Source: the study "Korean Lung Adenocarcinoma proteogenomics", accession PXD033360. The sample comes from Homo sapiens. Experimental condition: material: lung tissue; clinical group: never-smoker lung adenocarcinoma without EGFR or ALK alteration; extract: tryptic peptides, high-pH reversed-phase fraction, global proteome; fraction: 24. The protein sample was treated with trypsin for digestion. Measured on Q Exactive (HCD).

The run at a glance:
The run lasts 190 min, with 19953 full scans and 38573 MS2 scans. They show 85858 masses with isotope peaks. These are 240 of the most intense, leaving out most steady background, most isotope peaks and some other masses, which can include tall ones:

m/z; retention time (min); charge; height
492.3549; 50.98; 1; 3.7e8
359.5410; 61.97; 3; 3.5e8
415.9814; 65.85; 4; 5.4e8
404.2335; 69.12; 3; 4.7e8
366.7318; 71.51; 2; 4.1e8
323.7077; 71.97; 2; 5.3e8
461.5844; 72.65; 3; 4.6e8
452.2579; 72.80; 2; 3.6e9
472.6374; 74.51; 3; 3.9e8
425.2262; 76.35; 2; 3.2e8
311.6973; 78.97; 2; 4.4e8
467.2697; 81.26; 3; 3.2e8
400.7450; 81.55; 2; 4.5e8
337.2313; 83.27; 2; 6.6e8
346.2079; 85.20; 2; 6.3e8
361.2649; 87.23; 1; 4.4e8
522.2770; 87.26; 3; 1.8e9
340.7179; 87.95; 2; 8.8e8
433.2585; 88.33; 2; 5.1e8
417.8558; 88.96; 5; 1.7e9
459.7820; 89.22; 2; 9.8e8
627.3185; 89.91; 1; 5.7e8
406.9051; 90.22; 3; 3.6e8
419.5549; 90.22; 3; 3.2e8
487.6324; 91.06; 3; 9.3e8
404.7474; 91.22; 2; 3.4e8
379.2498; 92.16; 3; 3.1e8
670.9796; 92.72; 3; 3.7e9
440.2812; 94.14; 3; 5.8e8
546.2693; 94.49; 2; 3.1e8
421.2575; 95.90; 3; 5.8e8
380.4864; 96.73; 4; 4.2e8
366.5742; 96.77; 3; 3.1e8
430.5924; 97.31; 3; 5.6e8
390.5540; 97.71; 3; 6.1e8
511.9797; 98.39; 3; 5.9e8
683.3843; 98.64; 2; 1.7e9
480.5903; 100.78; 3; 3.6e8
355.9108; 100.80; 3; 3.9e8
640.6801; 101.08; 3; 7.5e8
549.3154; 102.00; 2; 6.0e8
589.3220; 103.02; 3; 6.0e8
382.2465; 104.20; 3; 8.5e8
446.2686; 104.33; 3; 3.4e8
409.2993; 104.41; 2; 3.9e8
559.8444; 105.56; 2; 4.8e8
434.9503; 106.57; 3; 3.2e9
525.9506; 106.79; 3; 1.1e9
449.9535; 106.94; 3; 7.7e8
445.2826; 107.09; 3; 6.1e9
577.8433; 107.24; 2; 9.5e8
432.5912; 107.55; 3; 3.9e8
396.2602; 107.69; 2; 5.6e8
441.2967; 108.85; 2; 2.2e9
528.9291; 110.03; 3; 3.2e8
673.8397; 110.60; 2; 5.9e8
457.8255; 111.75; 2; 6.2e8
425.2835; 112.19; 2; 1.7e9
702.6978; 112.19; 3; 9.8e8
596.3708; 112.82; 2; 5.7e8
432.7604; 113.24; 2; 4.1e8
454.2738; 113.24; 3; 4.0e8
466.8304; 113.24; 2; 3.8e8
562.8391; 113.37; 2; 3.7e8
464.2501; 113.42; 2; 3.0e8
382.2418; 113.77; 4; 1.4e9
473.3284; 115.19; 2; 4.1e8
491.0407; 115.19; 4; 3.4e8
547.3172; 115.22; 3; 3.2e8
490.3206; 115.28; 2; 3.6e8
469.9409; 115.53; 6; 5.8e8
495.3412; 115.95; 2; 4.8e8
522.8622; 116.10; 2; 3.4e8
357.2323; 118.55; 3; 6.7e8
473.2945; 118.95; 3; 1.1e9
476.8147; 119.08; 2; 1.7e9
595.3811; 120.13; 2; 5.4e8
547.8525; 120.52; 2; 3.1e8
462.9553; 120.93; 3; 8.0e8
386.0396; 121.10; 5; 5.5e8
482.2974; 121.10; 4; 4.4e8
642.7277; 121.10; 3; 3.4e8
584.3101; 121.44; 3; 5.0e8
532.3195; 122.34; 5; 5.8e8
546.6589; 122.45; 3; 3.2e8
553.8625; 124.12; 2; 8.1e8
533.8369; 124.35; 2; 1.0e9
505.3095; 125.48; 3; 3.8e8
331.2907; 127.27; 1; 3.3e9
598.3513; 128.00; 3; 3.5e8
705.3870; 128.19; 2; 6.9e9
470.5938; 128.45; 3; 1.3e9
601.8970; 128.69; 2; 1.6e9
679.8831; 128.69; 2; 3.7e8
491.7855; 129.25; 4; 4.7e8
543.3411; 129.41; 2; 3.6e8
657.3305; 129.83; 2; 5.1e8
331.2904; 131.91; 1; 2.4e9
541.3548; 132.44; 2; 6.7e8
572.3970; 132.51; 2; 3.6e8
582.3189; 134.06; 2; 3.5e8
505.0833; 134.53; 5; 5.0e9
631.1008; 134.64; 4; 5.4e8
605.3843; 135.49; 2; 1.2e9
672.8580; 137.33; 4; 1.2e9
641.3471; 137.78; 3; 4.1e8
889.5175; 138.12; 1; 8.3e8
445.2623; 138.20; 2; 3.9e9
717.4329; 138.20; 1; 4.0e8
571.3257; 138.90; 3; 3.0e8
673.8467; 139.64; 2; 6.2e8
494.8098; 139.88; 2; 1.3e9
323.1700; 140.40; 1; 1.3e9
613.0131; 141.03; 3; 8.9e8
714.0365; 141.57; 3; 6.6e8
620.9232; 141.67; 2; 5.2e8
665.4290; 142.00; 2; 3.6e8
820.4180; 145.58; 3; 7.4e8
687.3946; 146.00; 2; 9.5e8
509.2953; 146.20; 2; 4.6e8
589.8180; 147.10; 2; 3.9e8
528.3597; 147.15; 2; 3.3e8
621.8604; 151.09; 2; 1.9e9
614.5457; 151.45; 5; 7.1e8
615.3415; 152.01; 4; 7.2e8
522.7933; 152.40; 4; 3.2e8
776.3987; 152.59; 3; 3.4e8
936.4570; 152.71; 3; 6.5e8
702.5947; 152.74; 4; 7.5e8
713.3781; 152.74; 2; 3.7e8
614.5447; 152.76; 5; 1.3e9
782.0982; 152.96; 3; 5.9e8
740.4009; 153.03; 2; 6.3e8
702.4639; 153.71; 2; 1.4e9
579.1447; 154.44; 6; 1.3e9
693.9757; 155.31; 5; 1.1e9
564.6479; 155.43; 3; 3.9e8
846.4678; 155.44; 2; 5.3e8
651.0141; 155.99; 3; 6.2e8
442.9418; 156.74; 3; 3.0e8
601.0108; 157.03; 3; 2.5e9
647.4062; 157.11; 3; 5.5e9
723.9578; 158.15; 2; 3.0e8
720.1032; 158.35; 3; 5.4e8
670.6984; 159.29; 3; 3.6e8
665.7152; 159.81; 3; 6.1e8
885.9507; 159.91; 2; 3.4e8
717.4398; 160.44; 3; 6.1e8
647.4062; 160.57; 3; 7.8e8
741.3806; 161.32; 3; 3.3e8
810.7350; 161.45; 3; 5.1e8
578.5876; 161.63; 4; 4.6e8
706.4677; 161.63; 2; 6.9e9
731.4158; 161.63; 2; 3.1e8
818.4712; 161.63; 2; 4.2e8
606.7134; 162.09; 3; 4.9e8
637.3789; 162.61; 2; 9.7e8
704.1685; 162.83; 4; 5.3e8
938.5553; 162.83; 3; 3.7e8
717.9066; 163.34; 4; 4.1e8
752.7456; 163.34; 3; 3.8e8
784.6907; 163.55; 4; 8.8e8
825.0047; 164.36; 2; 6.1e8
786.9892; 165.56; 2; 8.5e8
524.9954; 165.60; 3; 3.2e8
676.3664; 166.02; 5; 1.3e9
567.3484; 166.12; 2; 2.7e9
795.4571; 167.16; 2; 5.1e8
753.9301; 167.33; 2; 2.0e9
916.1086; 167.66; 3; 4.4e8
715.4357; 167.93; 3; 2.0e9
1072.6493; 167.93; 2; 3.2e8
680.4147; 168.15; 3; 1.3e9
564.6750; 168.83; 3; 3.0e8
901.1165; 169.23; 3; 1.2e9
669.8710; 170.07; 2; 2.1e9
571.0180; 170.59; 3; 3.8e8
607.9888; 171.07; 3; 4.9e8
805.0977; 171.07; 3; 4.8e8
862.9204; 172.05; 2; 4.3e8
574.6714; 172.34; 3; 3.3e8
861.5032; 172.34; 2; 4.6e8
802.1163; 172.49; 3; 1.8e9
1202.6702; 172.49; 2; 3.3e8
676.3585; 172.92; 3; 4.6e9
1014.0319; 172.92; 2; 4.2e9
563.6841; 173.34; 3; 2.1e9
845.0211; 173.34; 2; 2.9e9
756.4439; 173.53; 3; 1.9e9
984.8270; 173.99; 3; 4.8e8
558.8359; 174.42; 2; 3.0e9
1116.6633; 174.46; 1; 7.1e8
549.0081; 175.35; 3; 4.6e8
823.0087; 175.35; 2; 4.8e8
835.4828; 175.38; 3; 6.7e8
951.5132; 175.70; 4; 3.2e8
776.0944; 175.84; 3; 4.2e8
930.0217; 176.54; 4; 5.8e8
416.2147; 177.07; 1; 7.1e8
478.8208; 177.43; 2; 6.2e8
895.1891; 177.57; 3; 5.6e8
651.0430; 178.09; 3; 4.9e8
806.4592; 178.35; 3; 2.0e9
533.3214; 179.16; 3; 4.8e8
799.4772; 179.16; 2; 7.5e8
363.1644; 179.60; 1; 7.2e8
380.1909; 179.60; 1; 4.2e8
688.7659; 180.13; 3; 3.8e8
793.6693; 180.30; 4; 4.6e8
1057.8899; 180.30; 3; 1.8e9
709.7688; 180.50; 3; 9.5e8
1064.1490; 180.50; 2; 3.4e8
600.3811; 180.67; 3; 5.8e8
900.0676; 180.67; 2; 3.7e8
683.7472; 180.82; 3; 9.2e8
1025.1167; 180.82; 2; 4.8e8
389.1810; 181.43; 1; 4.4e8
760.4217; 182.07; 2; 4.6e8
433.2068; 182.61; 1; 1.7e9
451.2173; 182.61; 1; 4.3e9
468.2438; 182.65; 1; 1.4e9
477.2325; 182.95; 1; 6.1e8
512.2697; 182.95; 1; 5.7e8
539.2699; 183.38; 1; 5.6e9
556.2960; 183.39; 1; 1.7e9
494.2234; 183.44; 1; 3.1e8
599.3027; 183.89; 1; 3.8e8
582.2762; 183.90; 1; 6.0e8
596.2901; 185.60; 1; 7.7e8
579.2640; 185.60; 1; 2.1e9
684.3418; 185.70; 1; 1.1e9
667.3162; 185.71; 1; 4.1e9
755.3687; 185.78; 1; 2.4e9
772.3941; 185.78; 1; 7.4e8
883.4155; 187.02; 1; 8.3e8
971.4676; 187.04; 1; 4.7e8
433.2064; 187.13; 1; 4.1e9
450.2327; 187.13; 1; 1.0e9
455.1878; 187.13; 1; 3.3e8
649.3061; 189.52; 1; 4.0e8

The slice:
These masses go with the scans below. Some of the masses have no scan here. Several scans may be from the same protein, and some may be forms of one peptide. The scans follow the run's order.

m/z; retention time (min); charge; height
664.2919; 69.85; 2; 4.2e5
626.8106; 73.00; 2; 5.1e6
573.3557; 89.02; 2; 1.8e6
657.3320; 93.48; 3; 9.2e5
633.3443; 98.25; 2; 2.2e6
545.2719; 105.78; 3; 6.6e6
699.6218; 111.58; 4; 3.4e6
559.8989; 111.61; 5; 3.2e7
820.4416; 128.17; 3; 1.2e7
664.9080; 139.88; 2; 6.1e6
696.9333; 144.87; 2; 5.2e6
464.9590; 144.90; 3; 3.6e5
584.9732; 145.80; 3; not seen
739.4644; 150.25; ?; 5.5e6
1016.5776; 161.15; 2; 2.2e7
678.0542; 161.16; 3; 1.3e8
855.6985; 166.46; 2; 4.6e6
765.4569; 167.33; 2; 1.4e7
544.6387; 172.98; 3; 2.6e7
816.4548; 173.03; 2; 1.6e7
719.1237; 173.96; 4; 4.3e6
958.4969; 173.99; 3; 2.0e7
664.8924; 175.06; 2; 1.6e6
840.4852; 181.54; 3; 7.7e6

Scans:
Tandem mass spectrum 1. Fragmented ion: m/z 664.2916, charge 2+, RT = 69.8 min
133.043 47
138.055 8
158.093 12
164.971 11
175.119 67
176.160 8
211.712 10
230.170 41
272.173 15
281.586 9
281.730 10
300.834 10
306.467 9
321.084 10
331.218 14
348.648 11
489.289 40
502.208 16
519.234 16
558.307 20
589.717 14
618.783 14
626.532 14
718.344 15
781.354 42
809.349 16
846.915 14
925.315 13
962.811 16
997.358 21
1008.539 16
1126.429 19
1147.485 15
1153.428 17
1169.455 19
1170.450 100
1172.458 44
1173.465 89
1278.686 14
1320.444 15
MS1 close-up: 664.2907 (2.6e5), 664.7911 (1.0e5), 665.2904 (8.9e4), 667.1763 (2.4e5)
Candidates:
  [TMT6plex]-TSAC[Carbamidomethyl]C[Carbamidomethyl]PSC[Carbamidomethyl]R (95%)
Peaks accounted for:
imm(C(cam)) 133.043
y1-NH3 158.093
y1 175.119
cleaved tag 230.170
b1 331.218
b3 489.289
y4-NH3 502.208
y4 519.234
a5 781.354
b5 809.349
y8 997.358

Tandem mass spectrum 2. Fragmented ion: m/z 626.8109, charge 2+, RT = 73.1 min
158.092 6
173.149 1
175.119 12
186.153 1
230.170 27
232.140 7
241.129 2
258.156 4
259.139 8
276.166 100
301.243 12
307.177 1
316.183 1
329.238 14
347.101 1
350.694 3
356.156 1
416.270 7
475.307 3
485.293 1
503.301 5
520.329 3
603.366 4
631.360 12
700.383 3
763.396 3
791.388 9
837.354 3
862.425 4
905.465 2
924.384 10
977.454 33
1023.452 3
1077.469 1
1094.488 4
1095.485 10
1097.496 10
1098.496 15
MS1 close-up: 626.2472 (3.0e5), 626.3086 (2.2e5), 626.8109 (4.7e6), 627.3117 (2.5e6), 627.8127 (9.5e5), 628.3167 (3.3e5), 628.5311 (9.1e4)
Candidates:
  [TMT6plex]-VSSQC[Carbamidomethyl]ADTR (99%)
Peaks accounted for:
y1-NH3 158.092
y1 175.119
cleaved tag 230.170
y2-H2O 258.156
y2-NH3 259.139
y2 276.166
a1 301.243
b1 329.238
C[Carbamidomethyl]AD internal 347.101
b2 416.270
a3 475.307
b3-H2O 485.293
b3 503.301
a4 603.366
b4 631.360
a5 763.396
b5 791.388
y7 837.354
b6 862.425
y8 924.384
b7 977.454

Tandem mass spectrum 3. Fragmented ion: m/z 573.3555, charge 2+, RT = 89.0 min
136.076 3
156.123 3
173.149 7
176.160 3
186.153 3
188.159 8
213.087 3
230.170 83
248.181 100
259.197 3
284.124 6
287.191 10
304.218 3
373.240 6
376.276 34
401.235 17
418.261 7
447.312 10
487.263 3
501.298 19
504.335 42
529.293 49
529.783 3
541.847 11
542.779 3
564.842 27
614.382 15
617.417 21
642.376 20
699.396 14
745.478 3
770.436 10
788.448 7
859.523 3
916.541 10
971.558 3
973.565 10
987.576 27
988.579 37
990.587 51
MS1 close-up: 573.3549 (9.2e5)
Candidates:
  [TMT6plex]-GNQIGAK[TMT6plex] (99%)
Peaks accounted for:
cleaved tag 230.170
a1 259.197
b1 287.191
y5++ 373.240
y1 376.276
b2 401.235
y2 447.312
a3 501.298
y3 504.335
b3 529.293
precursor-NH3++ 564.842
a4 614.382
y4 617.417
b4 642.376
b5 699.396
y5 745.478
b6 770.436
y6 859.523

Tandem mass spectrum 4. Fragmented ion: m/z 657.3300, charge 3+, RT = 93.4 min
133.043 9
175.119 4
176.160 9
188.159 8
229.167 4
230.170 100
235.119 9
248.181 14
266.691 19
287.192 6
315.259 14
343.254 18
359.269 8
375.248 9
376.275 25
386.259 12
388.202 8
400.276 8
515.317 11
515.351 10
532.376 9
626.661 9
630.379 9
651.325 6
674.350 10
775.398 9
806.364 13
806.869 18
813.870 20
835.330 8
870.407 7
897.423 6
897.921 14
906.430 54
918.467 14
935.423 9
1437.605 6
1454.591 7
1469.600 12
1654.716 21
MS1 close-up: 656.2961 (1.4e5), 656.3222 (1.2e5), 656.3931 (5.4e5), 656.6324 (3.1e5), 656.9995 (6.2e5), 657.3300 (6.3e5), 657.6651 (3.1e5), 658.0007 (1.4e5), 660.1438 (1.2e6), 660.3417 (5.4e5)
Candidates:
  [TMT6plex]-IGC[Carbamidomethyl]NTC[Carbamidomethyl]VC[Carbamidomethyl]QDRK[TMT6plex] at M+1 (99%)
Peaks accounted for:
imm(C(cam)) 133.043
cleaved tag 230.170
y2++ 266.691
a1 315.259
b1 343.254
y1 376.275
b2 400.276
y2-NH3 515.351
y2 532.376
y3-NH3 630.379
precursor-NH3+++ 651.325
b4 674.350
b5 775.398
y11++ 813.870
y5-NH3 918.467
b6 935.423
b10 1437.605

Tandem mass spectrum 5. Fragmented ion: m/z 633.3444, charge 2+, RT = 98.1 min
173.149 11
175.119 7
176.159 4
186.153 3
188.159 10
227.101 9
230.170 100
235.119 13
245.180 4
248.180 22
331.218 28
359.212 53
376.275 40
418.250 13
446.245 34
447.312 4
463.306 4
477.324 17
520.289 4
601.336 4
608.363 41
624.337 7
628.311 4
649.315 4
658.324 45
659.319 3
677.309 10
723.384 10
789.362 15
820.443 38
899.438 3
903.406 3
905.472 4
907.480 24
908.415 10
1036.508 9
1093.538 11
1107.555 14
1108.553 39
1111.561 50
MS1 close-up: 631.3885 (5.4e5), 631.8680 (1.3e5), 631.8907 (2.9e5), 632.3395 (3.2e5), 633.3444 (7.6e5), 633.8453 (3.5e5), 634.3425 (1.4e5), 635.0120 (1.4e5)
Candidates:
  [TMT6plex]-ESPDMTK[TMT6plex] (99%)
Peaks accounted for:
cleaved tag 230.170
a1 331.218
b1 359.212
y1 376.275
a2 418.250
b2 446.245
y2 477.324
y3 608.363
precursor-H2O++ 624.337
b4 658.324
y4 723.384
b5 789.362
y5 820.443
y6 907.480

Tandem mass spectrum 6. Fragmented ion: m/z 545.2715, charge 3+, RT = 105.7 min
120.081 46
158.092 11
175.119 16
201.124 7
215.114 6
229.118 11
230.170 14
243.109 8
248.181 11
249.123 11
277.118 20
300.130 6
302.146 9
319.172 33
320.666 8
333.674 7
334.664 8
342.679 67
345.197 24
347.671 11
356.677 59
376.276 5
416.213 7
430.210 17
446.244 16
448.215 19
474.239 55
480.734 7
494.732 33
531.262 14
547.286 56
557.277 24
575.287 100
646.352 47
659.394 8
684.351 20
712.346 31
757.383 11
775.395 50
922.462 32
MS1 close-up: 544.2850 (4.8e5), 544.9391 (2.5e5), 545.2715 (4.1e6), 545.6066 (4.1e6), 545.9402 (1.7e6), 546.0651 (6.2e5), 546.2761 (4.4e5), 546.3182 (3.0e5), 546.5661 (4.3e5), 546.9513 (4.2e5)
Candidates:
  [TMT6plex]-DETHFEVVESGR (99%)
Peaks accounted for:
imm(F) 120.081
y1-NH3 158.092
y1 175.119
EV-CO internal 201.124
y2-NH3 215.114
EV internal 229.118
cleaved tag 230.170
FE-CO internal 249.123
FE internal 277.118
y3-NH3 302.146
y3 319.172
b1 345.197
b4-H2O++ 347.671
b4++ 356.677
b5++ 430.210
a2 446.244
y4 448.215
b2 474.239
b6++ 494.732
y5 547.286
b3-H2O 557.277
b3 575.287
y6 646.352
a4 684.351
b4 712.346
y7-H2O 757.383
y7 775.395
y8 922.462

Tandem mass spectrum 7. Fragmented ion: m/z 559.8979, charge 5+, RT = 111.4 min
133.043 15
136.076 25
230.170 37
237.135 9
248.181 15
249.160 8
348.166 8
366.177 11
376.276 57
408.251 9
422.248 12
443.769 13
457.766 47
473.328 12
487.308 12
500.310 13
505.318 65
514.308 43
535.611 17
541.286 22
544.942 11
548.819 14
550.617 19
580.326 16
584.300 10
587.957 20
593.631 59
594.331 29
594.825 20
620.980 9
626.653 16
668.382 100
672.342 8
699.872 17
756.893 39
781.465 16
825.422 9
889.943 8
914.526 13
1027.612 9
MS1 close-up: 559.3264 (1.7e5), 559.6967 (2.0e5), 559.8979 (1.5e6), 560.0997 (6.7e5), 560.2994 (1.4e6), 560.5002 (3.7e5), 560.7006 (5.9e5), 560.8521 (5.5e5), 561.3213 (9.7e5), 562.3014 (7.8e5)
Candidates:
  [TMT6plex]-DRTQIAIC[Carbamidomethyl]PNNHEVHIYEK[TMT6plex] (99%)
Peaks accounted for:
imm(C(cam)) 133.043
imm(Y) 136.076
cleaved tag 230.170
VH internal 237.135
HEV-H2O internal 348.166
HEV internal 366.177
y1 376.276
b5++ 422.248
b6++ 457.766
y2-H2O 487.308
y2 505.318
b7++ 514.308
b12+++ 550.617
b13+++ 593.631
b14+++ 626.653
y3 668.382
b15+++ 672.342
b10++ 699.872
b11++ 756.893
y4 781.465
b12++ 825.422
b13++ 889.943
b6 914.526
b7 1027.612

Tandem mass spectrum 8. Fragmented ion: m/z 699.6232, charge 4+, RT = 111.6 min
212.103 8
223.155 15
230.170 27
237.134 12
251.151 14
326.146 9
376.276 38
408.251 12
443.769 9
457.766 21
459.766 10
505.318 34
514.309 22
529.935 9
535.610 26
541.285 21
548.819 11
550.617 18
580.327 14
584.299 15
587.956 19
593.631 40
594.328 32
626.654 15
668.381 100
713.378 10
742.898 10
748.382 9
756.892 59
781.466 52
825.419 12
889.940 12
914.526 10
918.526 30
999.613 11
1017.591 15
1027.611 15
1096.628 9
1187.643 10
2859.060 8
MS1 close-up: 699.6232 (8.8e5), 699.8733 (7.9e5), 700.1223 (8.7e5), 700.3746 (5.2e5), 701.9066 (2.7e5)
Same neutral mass as scan 7, in a different charge state and at about the same time. Shared peaks include that scan's b12+++, b13++, b13+++, b14+++, y1, y2, y3 and y4.
Candidates:
  [TMT6plex]-DRTQIAIC[Carbamidomethyl]PNNHEVHIYEK[TMT6plex] (99%)
Peaks accounted for:
PN internal 212.103
cleaved tag 230.170
VH internal 237.134
b2++ 251.151
PNN internal 326.146
y1 376.276
b6++ 457.766
y5++ 459.766
y2 505.318
b7++ 514.309
b12+++ 550.617
b13+++ 593.631
b8++ 594.328
b14+++ 626.654
y3 668.381
b4-NH3 713.378
b11-NH3++ 748.382
b11++ 756.892
y4 781.466
b12++ 825.419
b13++ 889.940
b6 914.526
y5 918.526
a7 999.613
y6 1017.591
b7 1027.611
b8 1187.643

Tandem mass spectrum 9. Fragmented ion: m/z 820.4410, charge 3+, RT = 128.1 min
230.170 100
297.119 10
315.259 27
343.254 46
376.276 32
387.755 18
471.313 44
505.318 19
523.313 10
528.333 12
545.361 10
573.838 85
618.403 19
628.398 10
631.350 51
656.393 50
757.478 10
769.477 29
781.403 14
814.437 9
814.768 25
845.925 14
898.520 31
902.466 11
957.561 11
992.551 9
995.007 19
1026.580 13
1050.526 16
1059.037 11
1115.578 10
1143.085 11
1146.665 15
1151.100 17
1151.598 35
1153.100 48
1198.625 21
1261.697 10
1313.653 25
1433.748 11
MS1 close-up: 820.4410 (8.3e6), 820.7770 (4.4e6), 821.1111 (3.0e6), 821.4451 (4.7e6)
Candidates:
  [TMT6plex]-LQGQLEQGDDTAAERLEK[TMT6plex] (99%)
Peaks accounted for:
cleaved tag 230.170
a1 315.259
b1 343.254
y1 376.276
y4++ 387.755
b2 471.313
y2 505.318
y7++ 523.313
b3 528.333
y8++ 573.838
y3 618.403
a4 628.398
y9++ 631.350
b4 656.393
y4-NH3 757.478
b5 769.477
y12++ 781.403
precursor-H2O+++ 814.437
precursor-NH3+++ 814.768
y13++ 845.925
b6 898.520
y14++ 902.466
y6-NH3 957.561
y16++ 995.007
b7 1026.580
y17-NH3++ 1050.526
y17++ 1059.037
y8 1146.665
b9 1198.625
y9 1261.697
b10 1313.653
y11 1433.748

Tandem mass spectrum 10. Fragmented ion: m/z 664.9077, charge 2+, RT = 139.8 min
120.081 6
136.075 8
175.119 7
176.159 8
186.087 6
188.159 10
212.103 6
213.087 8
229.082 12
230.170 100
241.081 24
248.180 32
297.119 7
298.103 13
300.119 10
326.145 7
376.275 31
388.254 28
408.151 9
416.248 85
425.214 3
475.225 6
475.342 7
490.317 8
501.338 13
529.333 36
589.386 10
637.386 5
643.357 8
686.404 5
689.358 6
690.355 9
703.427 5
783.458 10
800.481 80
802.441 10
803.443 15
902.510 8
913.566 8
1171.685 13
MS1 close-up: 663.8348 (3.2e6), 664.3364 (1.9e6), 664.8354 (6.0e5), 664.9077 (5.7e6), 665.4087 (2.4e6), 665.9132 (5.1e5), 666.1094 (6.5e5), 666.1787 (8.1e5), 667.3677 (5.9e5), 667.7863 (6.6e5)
Candidates:
  [TMT6plex]-WIPNNVK[TMT6plex] (80%)
  [TMT6plex]-WLPNNVK[TMT6plex] (15%)
I/L variants: identical fragment masses.
Fragments explained for the first candidate:
PN internal 212.103
cleaved tag 230.170
PNN internal 326.145
y1 376.275
a1 388.254
b1 416.248
PNNV internal 425.214
y2 475.342
a2 501.338
b2 529.333
y3 589.386
y4-NH3 686.404
y4 703.427
y5-NH3 783.458
y5 800.481
y6 913.566

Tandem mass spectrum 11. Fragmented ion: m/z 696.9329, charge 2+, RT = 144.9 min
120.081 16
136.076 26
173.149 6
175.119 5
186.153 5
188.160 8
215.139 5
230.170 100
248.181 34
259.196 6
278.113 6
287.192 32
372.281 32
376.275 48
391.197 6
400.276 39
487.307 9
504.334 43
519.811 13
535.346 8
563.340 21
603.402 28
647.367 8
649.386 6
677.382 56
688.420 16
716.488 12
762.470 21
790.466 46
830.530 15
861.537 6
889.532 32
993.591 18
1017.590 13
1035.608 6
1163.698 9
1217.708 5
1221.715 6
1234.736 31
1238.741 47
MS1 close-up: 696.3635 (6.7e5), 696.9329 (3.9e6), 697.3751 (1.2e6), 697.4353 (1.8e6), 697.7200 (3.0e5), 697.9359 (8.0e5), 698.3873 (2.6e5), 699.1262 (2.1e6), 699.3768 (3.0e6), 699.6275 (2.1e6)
Candidates:
  [TMT6plex]-GIYNLVQK[TMT6plex] (99%)
Peaks accounted for:
imm(Y) 136.076
cleaved tag 230.170
a1 259.196
YN internal 278.113
b1 287.192
a2 372.281
y1 376.275
IYN internal 391.197
b2 400.276
y2-NH3 487.307
y2 504.334
a3 535.346
b3 563.340
y3 603.402
a4 649.386
b4 677.382
precursor-NH3++ 688.420
y4 716.488
a5 762.470
b5 790.466
y5 830.530
a6 861.537
b6 889.532
y6 993.591
b7 1017.590

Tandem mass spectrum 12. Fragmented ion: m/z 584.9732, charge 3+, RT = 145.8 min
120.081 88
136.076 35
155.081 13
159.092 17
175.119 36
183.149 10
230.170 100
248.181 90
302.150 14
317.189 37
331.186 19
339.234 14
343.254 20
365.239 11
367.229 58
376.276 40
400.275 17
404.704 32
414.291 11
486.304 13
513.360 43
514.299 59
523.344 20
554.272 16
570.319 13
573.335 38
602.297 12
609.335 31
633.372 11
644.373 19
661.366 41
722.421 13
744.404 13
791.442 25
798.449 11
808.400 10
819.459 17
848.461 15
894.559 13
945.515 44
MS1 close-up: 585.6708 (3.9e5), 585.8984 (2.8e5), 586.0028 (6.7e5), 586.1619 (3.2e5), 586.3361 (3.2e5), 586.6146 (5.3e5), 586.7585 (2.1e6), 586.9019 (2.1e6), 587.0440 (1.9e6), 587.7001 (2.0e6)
Candidates:
  [TMT6plex]-HFFM[Oxidation]PGFAPLTSR (99%)
Peaks accounted for:
imm(F) 120.081
PG internal 155.081
y1 175.119
cleaved tag 230.170
PGF internal 302.150
b3++ 331.186
a1 339.234
b1 367.229
b4++ 404.704
a2 486.304
b2 514.299
y5 573.335
a3 633.372
y6 644.373
b3 661.366
b4-CH4SO 744.404
y7 791.442
b4 808.400
y8 848.461
y9 945.515

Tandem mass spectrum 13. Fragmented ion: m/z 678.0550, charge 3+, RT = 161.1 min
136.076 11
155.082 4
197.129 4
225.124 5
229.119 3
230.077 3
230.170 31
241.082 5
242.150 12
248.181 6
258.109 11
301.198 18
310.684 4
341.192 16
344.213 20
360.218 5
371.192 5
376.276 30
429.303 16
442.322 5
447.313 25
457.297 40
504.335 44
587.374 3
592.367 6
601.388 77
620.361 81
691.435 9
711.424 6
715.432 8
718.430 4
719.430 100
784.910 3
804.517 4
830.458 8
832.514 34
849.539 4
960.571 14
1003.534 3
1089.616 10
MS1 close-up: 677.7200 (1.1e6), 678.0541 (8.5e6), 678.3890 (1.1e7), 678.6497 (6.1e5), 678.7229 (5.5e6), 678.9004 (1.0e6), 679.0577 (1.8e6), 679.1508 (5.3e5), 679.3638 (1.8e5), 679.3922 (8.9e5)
Candidates:
  [TMT6plex]-NIYVLQELDNPGAK[TMT6plex] (99%)
Peaks accounted for:
imm(Y) 136.076
PG internal 155.082
LD internal 229.119
DN internal 230.077
cleaved tag 230.170
LQ internal 242.150
QE internal 258.109
y4++ 301.198
b1 344.213
LQE internal 371.192
y1 376.276
a2 429.303
y2 447.313
b2 457.297
y3 504.335
a3 592.367
y4 601.388
b3 620.361
a4 691.435
y5 715.432
b4 719.430
a5 804.517
y6 830.458
b5 832.514
b6 960.571
b7 1089.616

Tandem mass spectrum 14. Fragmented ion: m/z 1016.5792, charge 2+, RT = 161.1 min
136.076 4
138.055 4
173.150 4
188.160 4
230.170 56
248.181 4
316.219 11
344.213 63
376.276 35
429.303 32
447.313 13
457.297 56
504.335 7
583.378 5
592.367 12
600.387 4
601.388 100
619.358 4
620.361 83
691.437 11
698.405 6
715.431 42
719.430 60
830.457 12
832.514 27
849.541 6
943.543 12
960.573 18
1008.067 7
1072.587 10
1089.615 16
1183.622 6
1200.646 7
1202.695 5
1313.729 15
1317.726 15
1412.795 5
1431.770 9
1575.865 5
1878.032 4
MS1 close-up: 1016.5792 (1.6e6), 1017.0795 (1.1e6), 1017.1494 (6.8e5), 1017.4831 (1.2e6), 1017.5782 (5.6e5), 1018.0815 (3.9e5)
The same neutral mass as scan 13, at another charge and at about the same time. Shared peaks include that scan's b6, b7, y1, y2, y3, y4, y5 and y6.
Candidates:
  [TMT6plex]-NIYVLQELDNPGAK[TMT6plex] (99%)
Peaks accounted for:
imm(Y) 136.076
cleaved tag 230.170
a1 316.219
b1 344.213
y1 376.276
a2 429.303
y2 447.313
b2 457.297
y3 504.335
y4-H2O 583.378
a3 592.367
y4 601.388
b3 620.361
a4 691.437
y5-NH3 698.405
y5 715.431
b4 719.430
y6 830.457
b5 832.514
y7 943.543
b6 960.573
precursor-NH3++ 1008.067
y8 1072.587
b7 1089.615
y9-NH3 1183.622
y9 1200.646
b8 1202.695
y10 1313.729
b9 1317.726
y11 1412.795
b10 1431.770
y12 1575.865

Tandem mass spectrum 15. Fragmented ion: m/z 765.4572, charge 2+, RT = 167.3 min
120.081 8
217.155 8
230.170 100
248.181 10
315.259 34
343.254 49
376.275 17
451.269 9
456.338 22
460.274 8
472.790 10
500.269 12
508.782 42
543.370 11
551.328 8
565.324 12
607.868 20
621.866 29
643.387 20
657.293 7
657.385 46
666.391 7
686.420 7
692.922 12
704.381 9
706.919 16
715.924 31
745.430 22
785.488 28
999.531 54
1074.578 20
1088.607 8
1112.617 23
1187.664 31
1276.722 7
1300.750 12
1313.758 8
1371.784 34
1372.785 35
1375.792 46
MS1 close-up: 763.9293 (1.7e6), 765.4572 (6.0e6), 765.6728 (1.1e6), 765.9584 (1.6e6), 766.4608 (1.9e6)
Candidates:
  [TMT6plex]-IISSDRDLLAVV (99%)
Peaks accounted for:
y2 217.155
cleaved tag 230.170
a1 315.259
b1 343.254
b6++ 451.269
b2 456.338
b7-NH3++ 500.269
b7++ 508.782
b3 543.370
b8++ 565.324
b9++ 621.866
b10++ 657.385
b11++ 706.919
b5 745.430
y7 785.488
b7-NH3 999.531
y10 1074.578
b8-NH3 1112.617
y11 1187.664
b10 1313.758

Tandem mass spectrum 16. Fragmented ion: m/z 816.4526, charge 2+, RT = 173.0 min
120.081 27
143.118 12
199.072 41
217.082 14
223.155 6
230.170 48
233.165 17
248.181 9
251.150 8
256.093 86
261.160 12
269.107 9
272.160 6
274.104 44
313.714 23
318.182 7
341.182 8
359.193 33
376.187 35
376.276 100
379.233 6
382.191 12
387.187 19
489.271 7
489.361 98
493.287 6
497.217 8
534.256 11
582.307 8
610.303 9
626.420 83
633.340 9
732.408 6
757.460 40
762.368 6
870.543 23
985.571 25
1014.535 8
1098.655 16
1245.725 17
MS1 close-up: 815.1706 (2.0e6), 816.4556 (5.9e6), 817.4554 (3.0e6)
Candidates:
  DTGIFLDLMHLK[TMT6plex] (99%)
Peaks accounted for:
imm(F) 120.081
b2-H2O 199.072
b2 217.082
HL-CO internal 223.155
cleaved tag 230.170
IF-CO internal 233.165
HL internal 251.150
b3-H2O 256.093
IF internal 261.160
MH internal 269.107
TGI internal 272.160
b3 274.104
GIF internal 318.182
a4 359.193
FLD internal 376.187
y1 376.276
LMH internal 382.191
b4 387.187
IFLD internal 489.271
y2 489.361
y6++ 493.287
DLMH internal 497.217
b5 534.256
y3 626.420
y4 757.460
b7 762.368
y5 870.543
y6 985.571
y7 1098.655
y8 1245.725

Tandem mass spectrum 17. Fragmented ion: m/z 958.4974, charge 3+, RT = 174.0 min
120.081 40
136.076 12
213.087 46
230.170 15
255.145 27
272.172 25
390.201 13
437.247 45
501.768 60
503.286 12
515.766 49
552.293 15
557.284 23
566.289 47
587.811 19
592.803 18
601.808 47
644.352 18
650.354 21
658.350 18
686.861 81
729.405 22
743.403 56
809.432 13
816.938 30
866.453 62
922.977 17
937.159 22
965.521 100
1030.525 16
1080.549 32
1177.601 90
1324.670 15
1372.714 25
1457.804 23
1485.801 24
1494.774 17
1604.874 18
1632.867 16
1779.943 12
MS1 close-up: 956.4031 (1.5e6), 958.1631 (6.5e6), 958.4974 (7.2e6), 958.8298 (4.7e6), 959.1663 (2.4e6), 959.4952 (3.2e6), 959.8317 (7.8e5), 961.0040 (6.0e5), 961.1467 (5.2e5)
Candidates:
  [TMT6plex]-C[Carbamidomethyl]LFAM[Oxidation]PETAIGLFPDVGGGYFLPR (90%)
Peaks accounted for:
imm(F) 120.081
imm(Y) 136.076
cleaved tag 230.170
y2-NH3 255.145
y2 272.172
b1 390.201
b2 503.286
b3 650.354
y7 809.432
y8 866.453
precursor-CH4SO+++ 937.159
y9 965.521
b7-CH4SO 1030.525
y10 1080.549
y11 1177.601
y12 1324.670
b11-CH4SO 1372.714
b12-CH4SO 1485.801
y14 1494.774
b13-CH4SO 1632.867
y17 1779.943

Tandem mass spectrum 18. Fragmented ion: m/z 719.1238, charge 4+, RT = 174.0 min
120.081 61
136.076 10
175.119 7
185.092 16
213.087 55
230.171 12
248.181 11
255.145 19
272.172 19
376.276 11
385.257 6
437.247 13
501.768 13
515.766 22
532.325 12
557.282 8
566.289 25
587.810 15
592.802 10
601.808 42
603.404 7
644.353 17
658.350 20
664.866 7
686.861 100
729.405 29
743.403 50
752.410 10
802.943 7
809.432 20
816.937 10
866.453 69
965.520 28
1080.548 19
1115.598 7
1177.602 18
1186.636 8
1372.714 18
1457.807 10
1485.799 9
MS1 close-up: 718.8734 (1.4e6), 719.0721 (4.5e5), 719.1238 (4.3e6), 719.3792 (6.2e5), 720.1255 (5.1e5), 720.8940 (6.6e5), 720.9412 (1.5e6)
The same neutral mass as scan 17, at another charge and at about the same time. Recurring here: scan 17's y2, y7, y8, y9, y10 and y11.
Candidates:
  [TMT6plex]-C[Carbamidomethyl]LFAM[Oxidation]PETAIGLFPDVGGGYFLPR (90%)
Peaks accounted for:
imm(F) 120.081
imm(Y) 136.076
y1 175.119
cleaved tag 230.171
y2-NH3 255.145
y2 272.172
y3 385.257
y4 532.325
y6 752.410
y7 809.432
y8 866.453
y9 965.520
y10 1080.548
y11 1177.602
b11-CH4SO 1372.714
b12-CH4SO 1485.799

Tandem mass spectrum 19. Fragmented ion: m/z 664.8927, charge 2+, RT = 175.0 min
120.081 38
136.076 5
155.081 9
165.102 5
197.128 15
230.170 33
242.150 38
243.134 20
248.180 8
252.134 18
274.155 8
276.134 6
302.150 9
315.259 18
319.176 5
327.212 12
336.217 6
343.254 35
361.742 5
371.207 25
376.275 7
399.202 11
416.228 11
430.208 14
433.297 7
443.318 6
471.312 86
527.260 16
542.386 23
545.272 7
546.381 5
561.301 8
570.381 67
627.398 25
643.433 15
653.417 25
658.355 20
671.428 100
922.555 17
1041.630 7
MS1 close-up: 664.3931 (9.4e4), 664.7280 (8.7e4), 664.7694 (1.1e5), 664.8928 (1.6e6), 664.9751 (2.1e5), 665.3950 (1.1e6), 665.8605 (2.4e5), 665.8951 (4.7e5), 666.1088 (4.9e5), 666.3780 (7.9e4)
Candidates:
  [TMT6plex]-IQVTPPGFQL (99%)
Peaks accounted for:
imm(F) 120.081
PG internal 155.081
cleaved tag 230.170
y2-H2O 242.150
y2-NH3 243.134
PPG internal 252.134
FQ internal 276.134
PGF internal 302.150
a1 315.259
b1 343.254
PPGF internal 399.202
PGFQ internal 430.208
a2 443.318
b2 471.312
PPGFQ internal 527.260
a3 542.386
y5 561.301
b3 570.381
a4 643.433
b4-H2O 653.417
y6 658.355
b4 671.428
b7 922.555

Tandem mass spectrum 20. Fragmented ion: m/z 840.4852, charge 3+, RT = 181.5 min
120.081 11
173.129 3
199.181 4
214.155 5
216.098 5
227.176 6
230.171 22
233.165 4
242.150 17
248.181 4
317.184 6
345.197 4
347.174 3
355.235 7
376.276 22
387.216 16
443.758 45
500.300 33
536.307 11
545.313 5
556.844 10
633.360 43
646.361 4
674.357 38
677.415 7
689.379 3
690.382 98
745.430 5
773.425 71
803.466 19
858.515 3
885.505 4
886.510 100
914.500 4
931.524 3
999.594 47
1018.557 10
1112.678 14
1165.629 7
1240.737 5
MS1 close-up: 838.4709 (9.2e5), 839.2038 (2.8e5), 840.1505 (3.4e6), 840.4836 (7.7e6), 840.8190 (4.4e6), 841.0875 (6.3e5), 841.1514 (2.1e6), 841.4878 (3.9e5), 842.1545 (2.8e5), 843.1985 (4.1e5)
Candidates:
  [TMT6plex]-DVTEVLILQLFSQIGPC[Carbamidomethyl]K[TMT6plex] at M+1 (99%)
Peaks accounted for:
imm(F) 120.081
LI-CO internal 199.181
LQ-CO internal 214.155
SQ internal 216.098
LI internal 227.176
cleaved tag 230.171
LQ internal 242.150
y3++ 317.184
b1 345.197
ILQ internal 355.235
y1 376.276
y2 536.307
b3 545.313
y3 633.360
a4 646.361
b4 674.357
y4 690.382
a5 745.430
b5 773.425
y5 803.466
a6 858.515
b6 886.510
y6-NH3 914.500
y6 931.524
b7 999.594
y7 1018.557
b8 1112.678
y8 1165.629
b9 1240.737

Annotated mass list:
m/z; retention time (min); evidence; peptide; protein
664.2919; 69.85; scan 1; [TMT6plex]-TSAC[Carbamidomethyl]C[Carbamidomethyl]PSC[Carbamidomethyl]R; VWF
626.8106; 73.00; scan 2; [TMT6plex]-VSSQC[Carbamidomethyl]ADTR; VWF
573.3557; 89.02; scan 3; [TMT6plex]-GNQIGAK[TMT6plex]; TUBB (or a close relative)
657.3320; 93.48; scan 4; [TMT6plex]-IGC[Carbamidomethyl]NTC[Carbamidomethyl]VC[Carbamidomethyl]QDRK[TMT6plex] at M+1; VWF
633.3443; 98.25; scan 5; [TMT6plex]-ESPDMTK[TMT6plex]; TIAL1
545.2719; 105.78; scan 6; [TMT6plex]-DETHFEVVESGR; VWF
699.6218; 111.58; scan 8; [TMT6plex]-DRTQIAIC[Carbamidomethyl]PNNHEVHIYEK[TMT6plex]; ARPC1B
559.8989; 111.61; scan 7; [TMT6plex]-DRTQIAIC[Carbamidomethyl]PNNHEVHIYEK[TMT6plex]; ARPC1B
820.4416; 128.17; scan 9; [TMT6plex]-LQGQLEQGDDTAAERLEK[TMT6plex]; ABCF1
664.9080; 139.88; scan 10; [TMT6plex]-WIPNNVK[TMT6plex] (I or L uncertain); TUBB (or a close relative)
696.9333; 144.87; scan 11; [TMT6plex]-GIYNLVQK[TMT6plex]; XRCC6
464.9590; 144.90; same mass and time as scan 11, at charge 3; [TMT6plex]-GIYNLVQK[TMT6plex]; XRCC6
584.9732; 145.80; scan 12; [TMT6plex]-HFFM[Oxidation]PGFAPLTSR; TUBB (or a close relative)
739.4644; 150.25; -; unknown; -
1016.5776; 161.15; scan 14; [TMT6plex]-NIYVLQELDNPGAK[TMT6plex]; XRCC6
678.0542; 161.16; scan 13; [TMT6plex]-NIYVLQELDNPGAK[TMT6plex]; XRCC6
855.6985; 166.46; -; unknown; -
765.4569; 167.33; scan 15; [TMT6plex]-IISSDRDLLAVV; XRCC6
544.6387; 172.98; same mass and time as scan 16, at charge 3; DTGIFLDLMHLK[TMT6plex]; XRCC6
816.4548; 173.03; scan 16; DTGIFLDLMHLK[TMT6plex]; XRCC6
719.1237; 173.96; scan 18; [TMT6plex]-C[Carbamidomethyl]LFAM[Oxidation]PETAIGLFPDVGGGYFLPR; HIBCH
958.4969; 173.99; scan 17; [TMT6plex]-C[Carbamidomethyl]LFAM[Oxidation]PETAIGLFPDVGGGYFLPR; HIBCH
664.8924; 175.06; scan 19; [TMT6plex]-IQVTPPGFQL; XRCC6
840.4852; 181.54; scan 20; [TMT6plex]-DVTEVLILQLFSQIGPC[Carbamidomethyl]K[TMT6plex] at M+1; TIAL1

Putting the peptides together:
- Scans 1, 2, 4 and 6: 4 peptides of von Willebrand factor (VWF, P04275). These scans cover residues 844-855, 949-960, 1027-1035 and 2567-2575 of its 2813 residues.
- Scans 3, 10 and 12: 3 peptides of Tubulin beta chain (TUBB, P07437). These scans cover residues 13-19, 264-276 and 344-350 of its 444 residues. Each could also come from a close relative.
- Scans 5 and 20: 2 peptides of Nucleolysin TIAR (TIAL1, Q01085). These scans cover residues 19-36 and 277-283 of its 375 residues.
- Scans 11, 13, 14, 15, 16 and 19: 5 peptides of X-ray repair cross-complementing protein 6 (XRCC6, P12956). These scans cover residues 75-86, 101-114, 195-206, 272-279 and 425-434 of its 609 residues.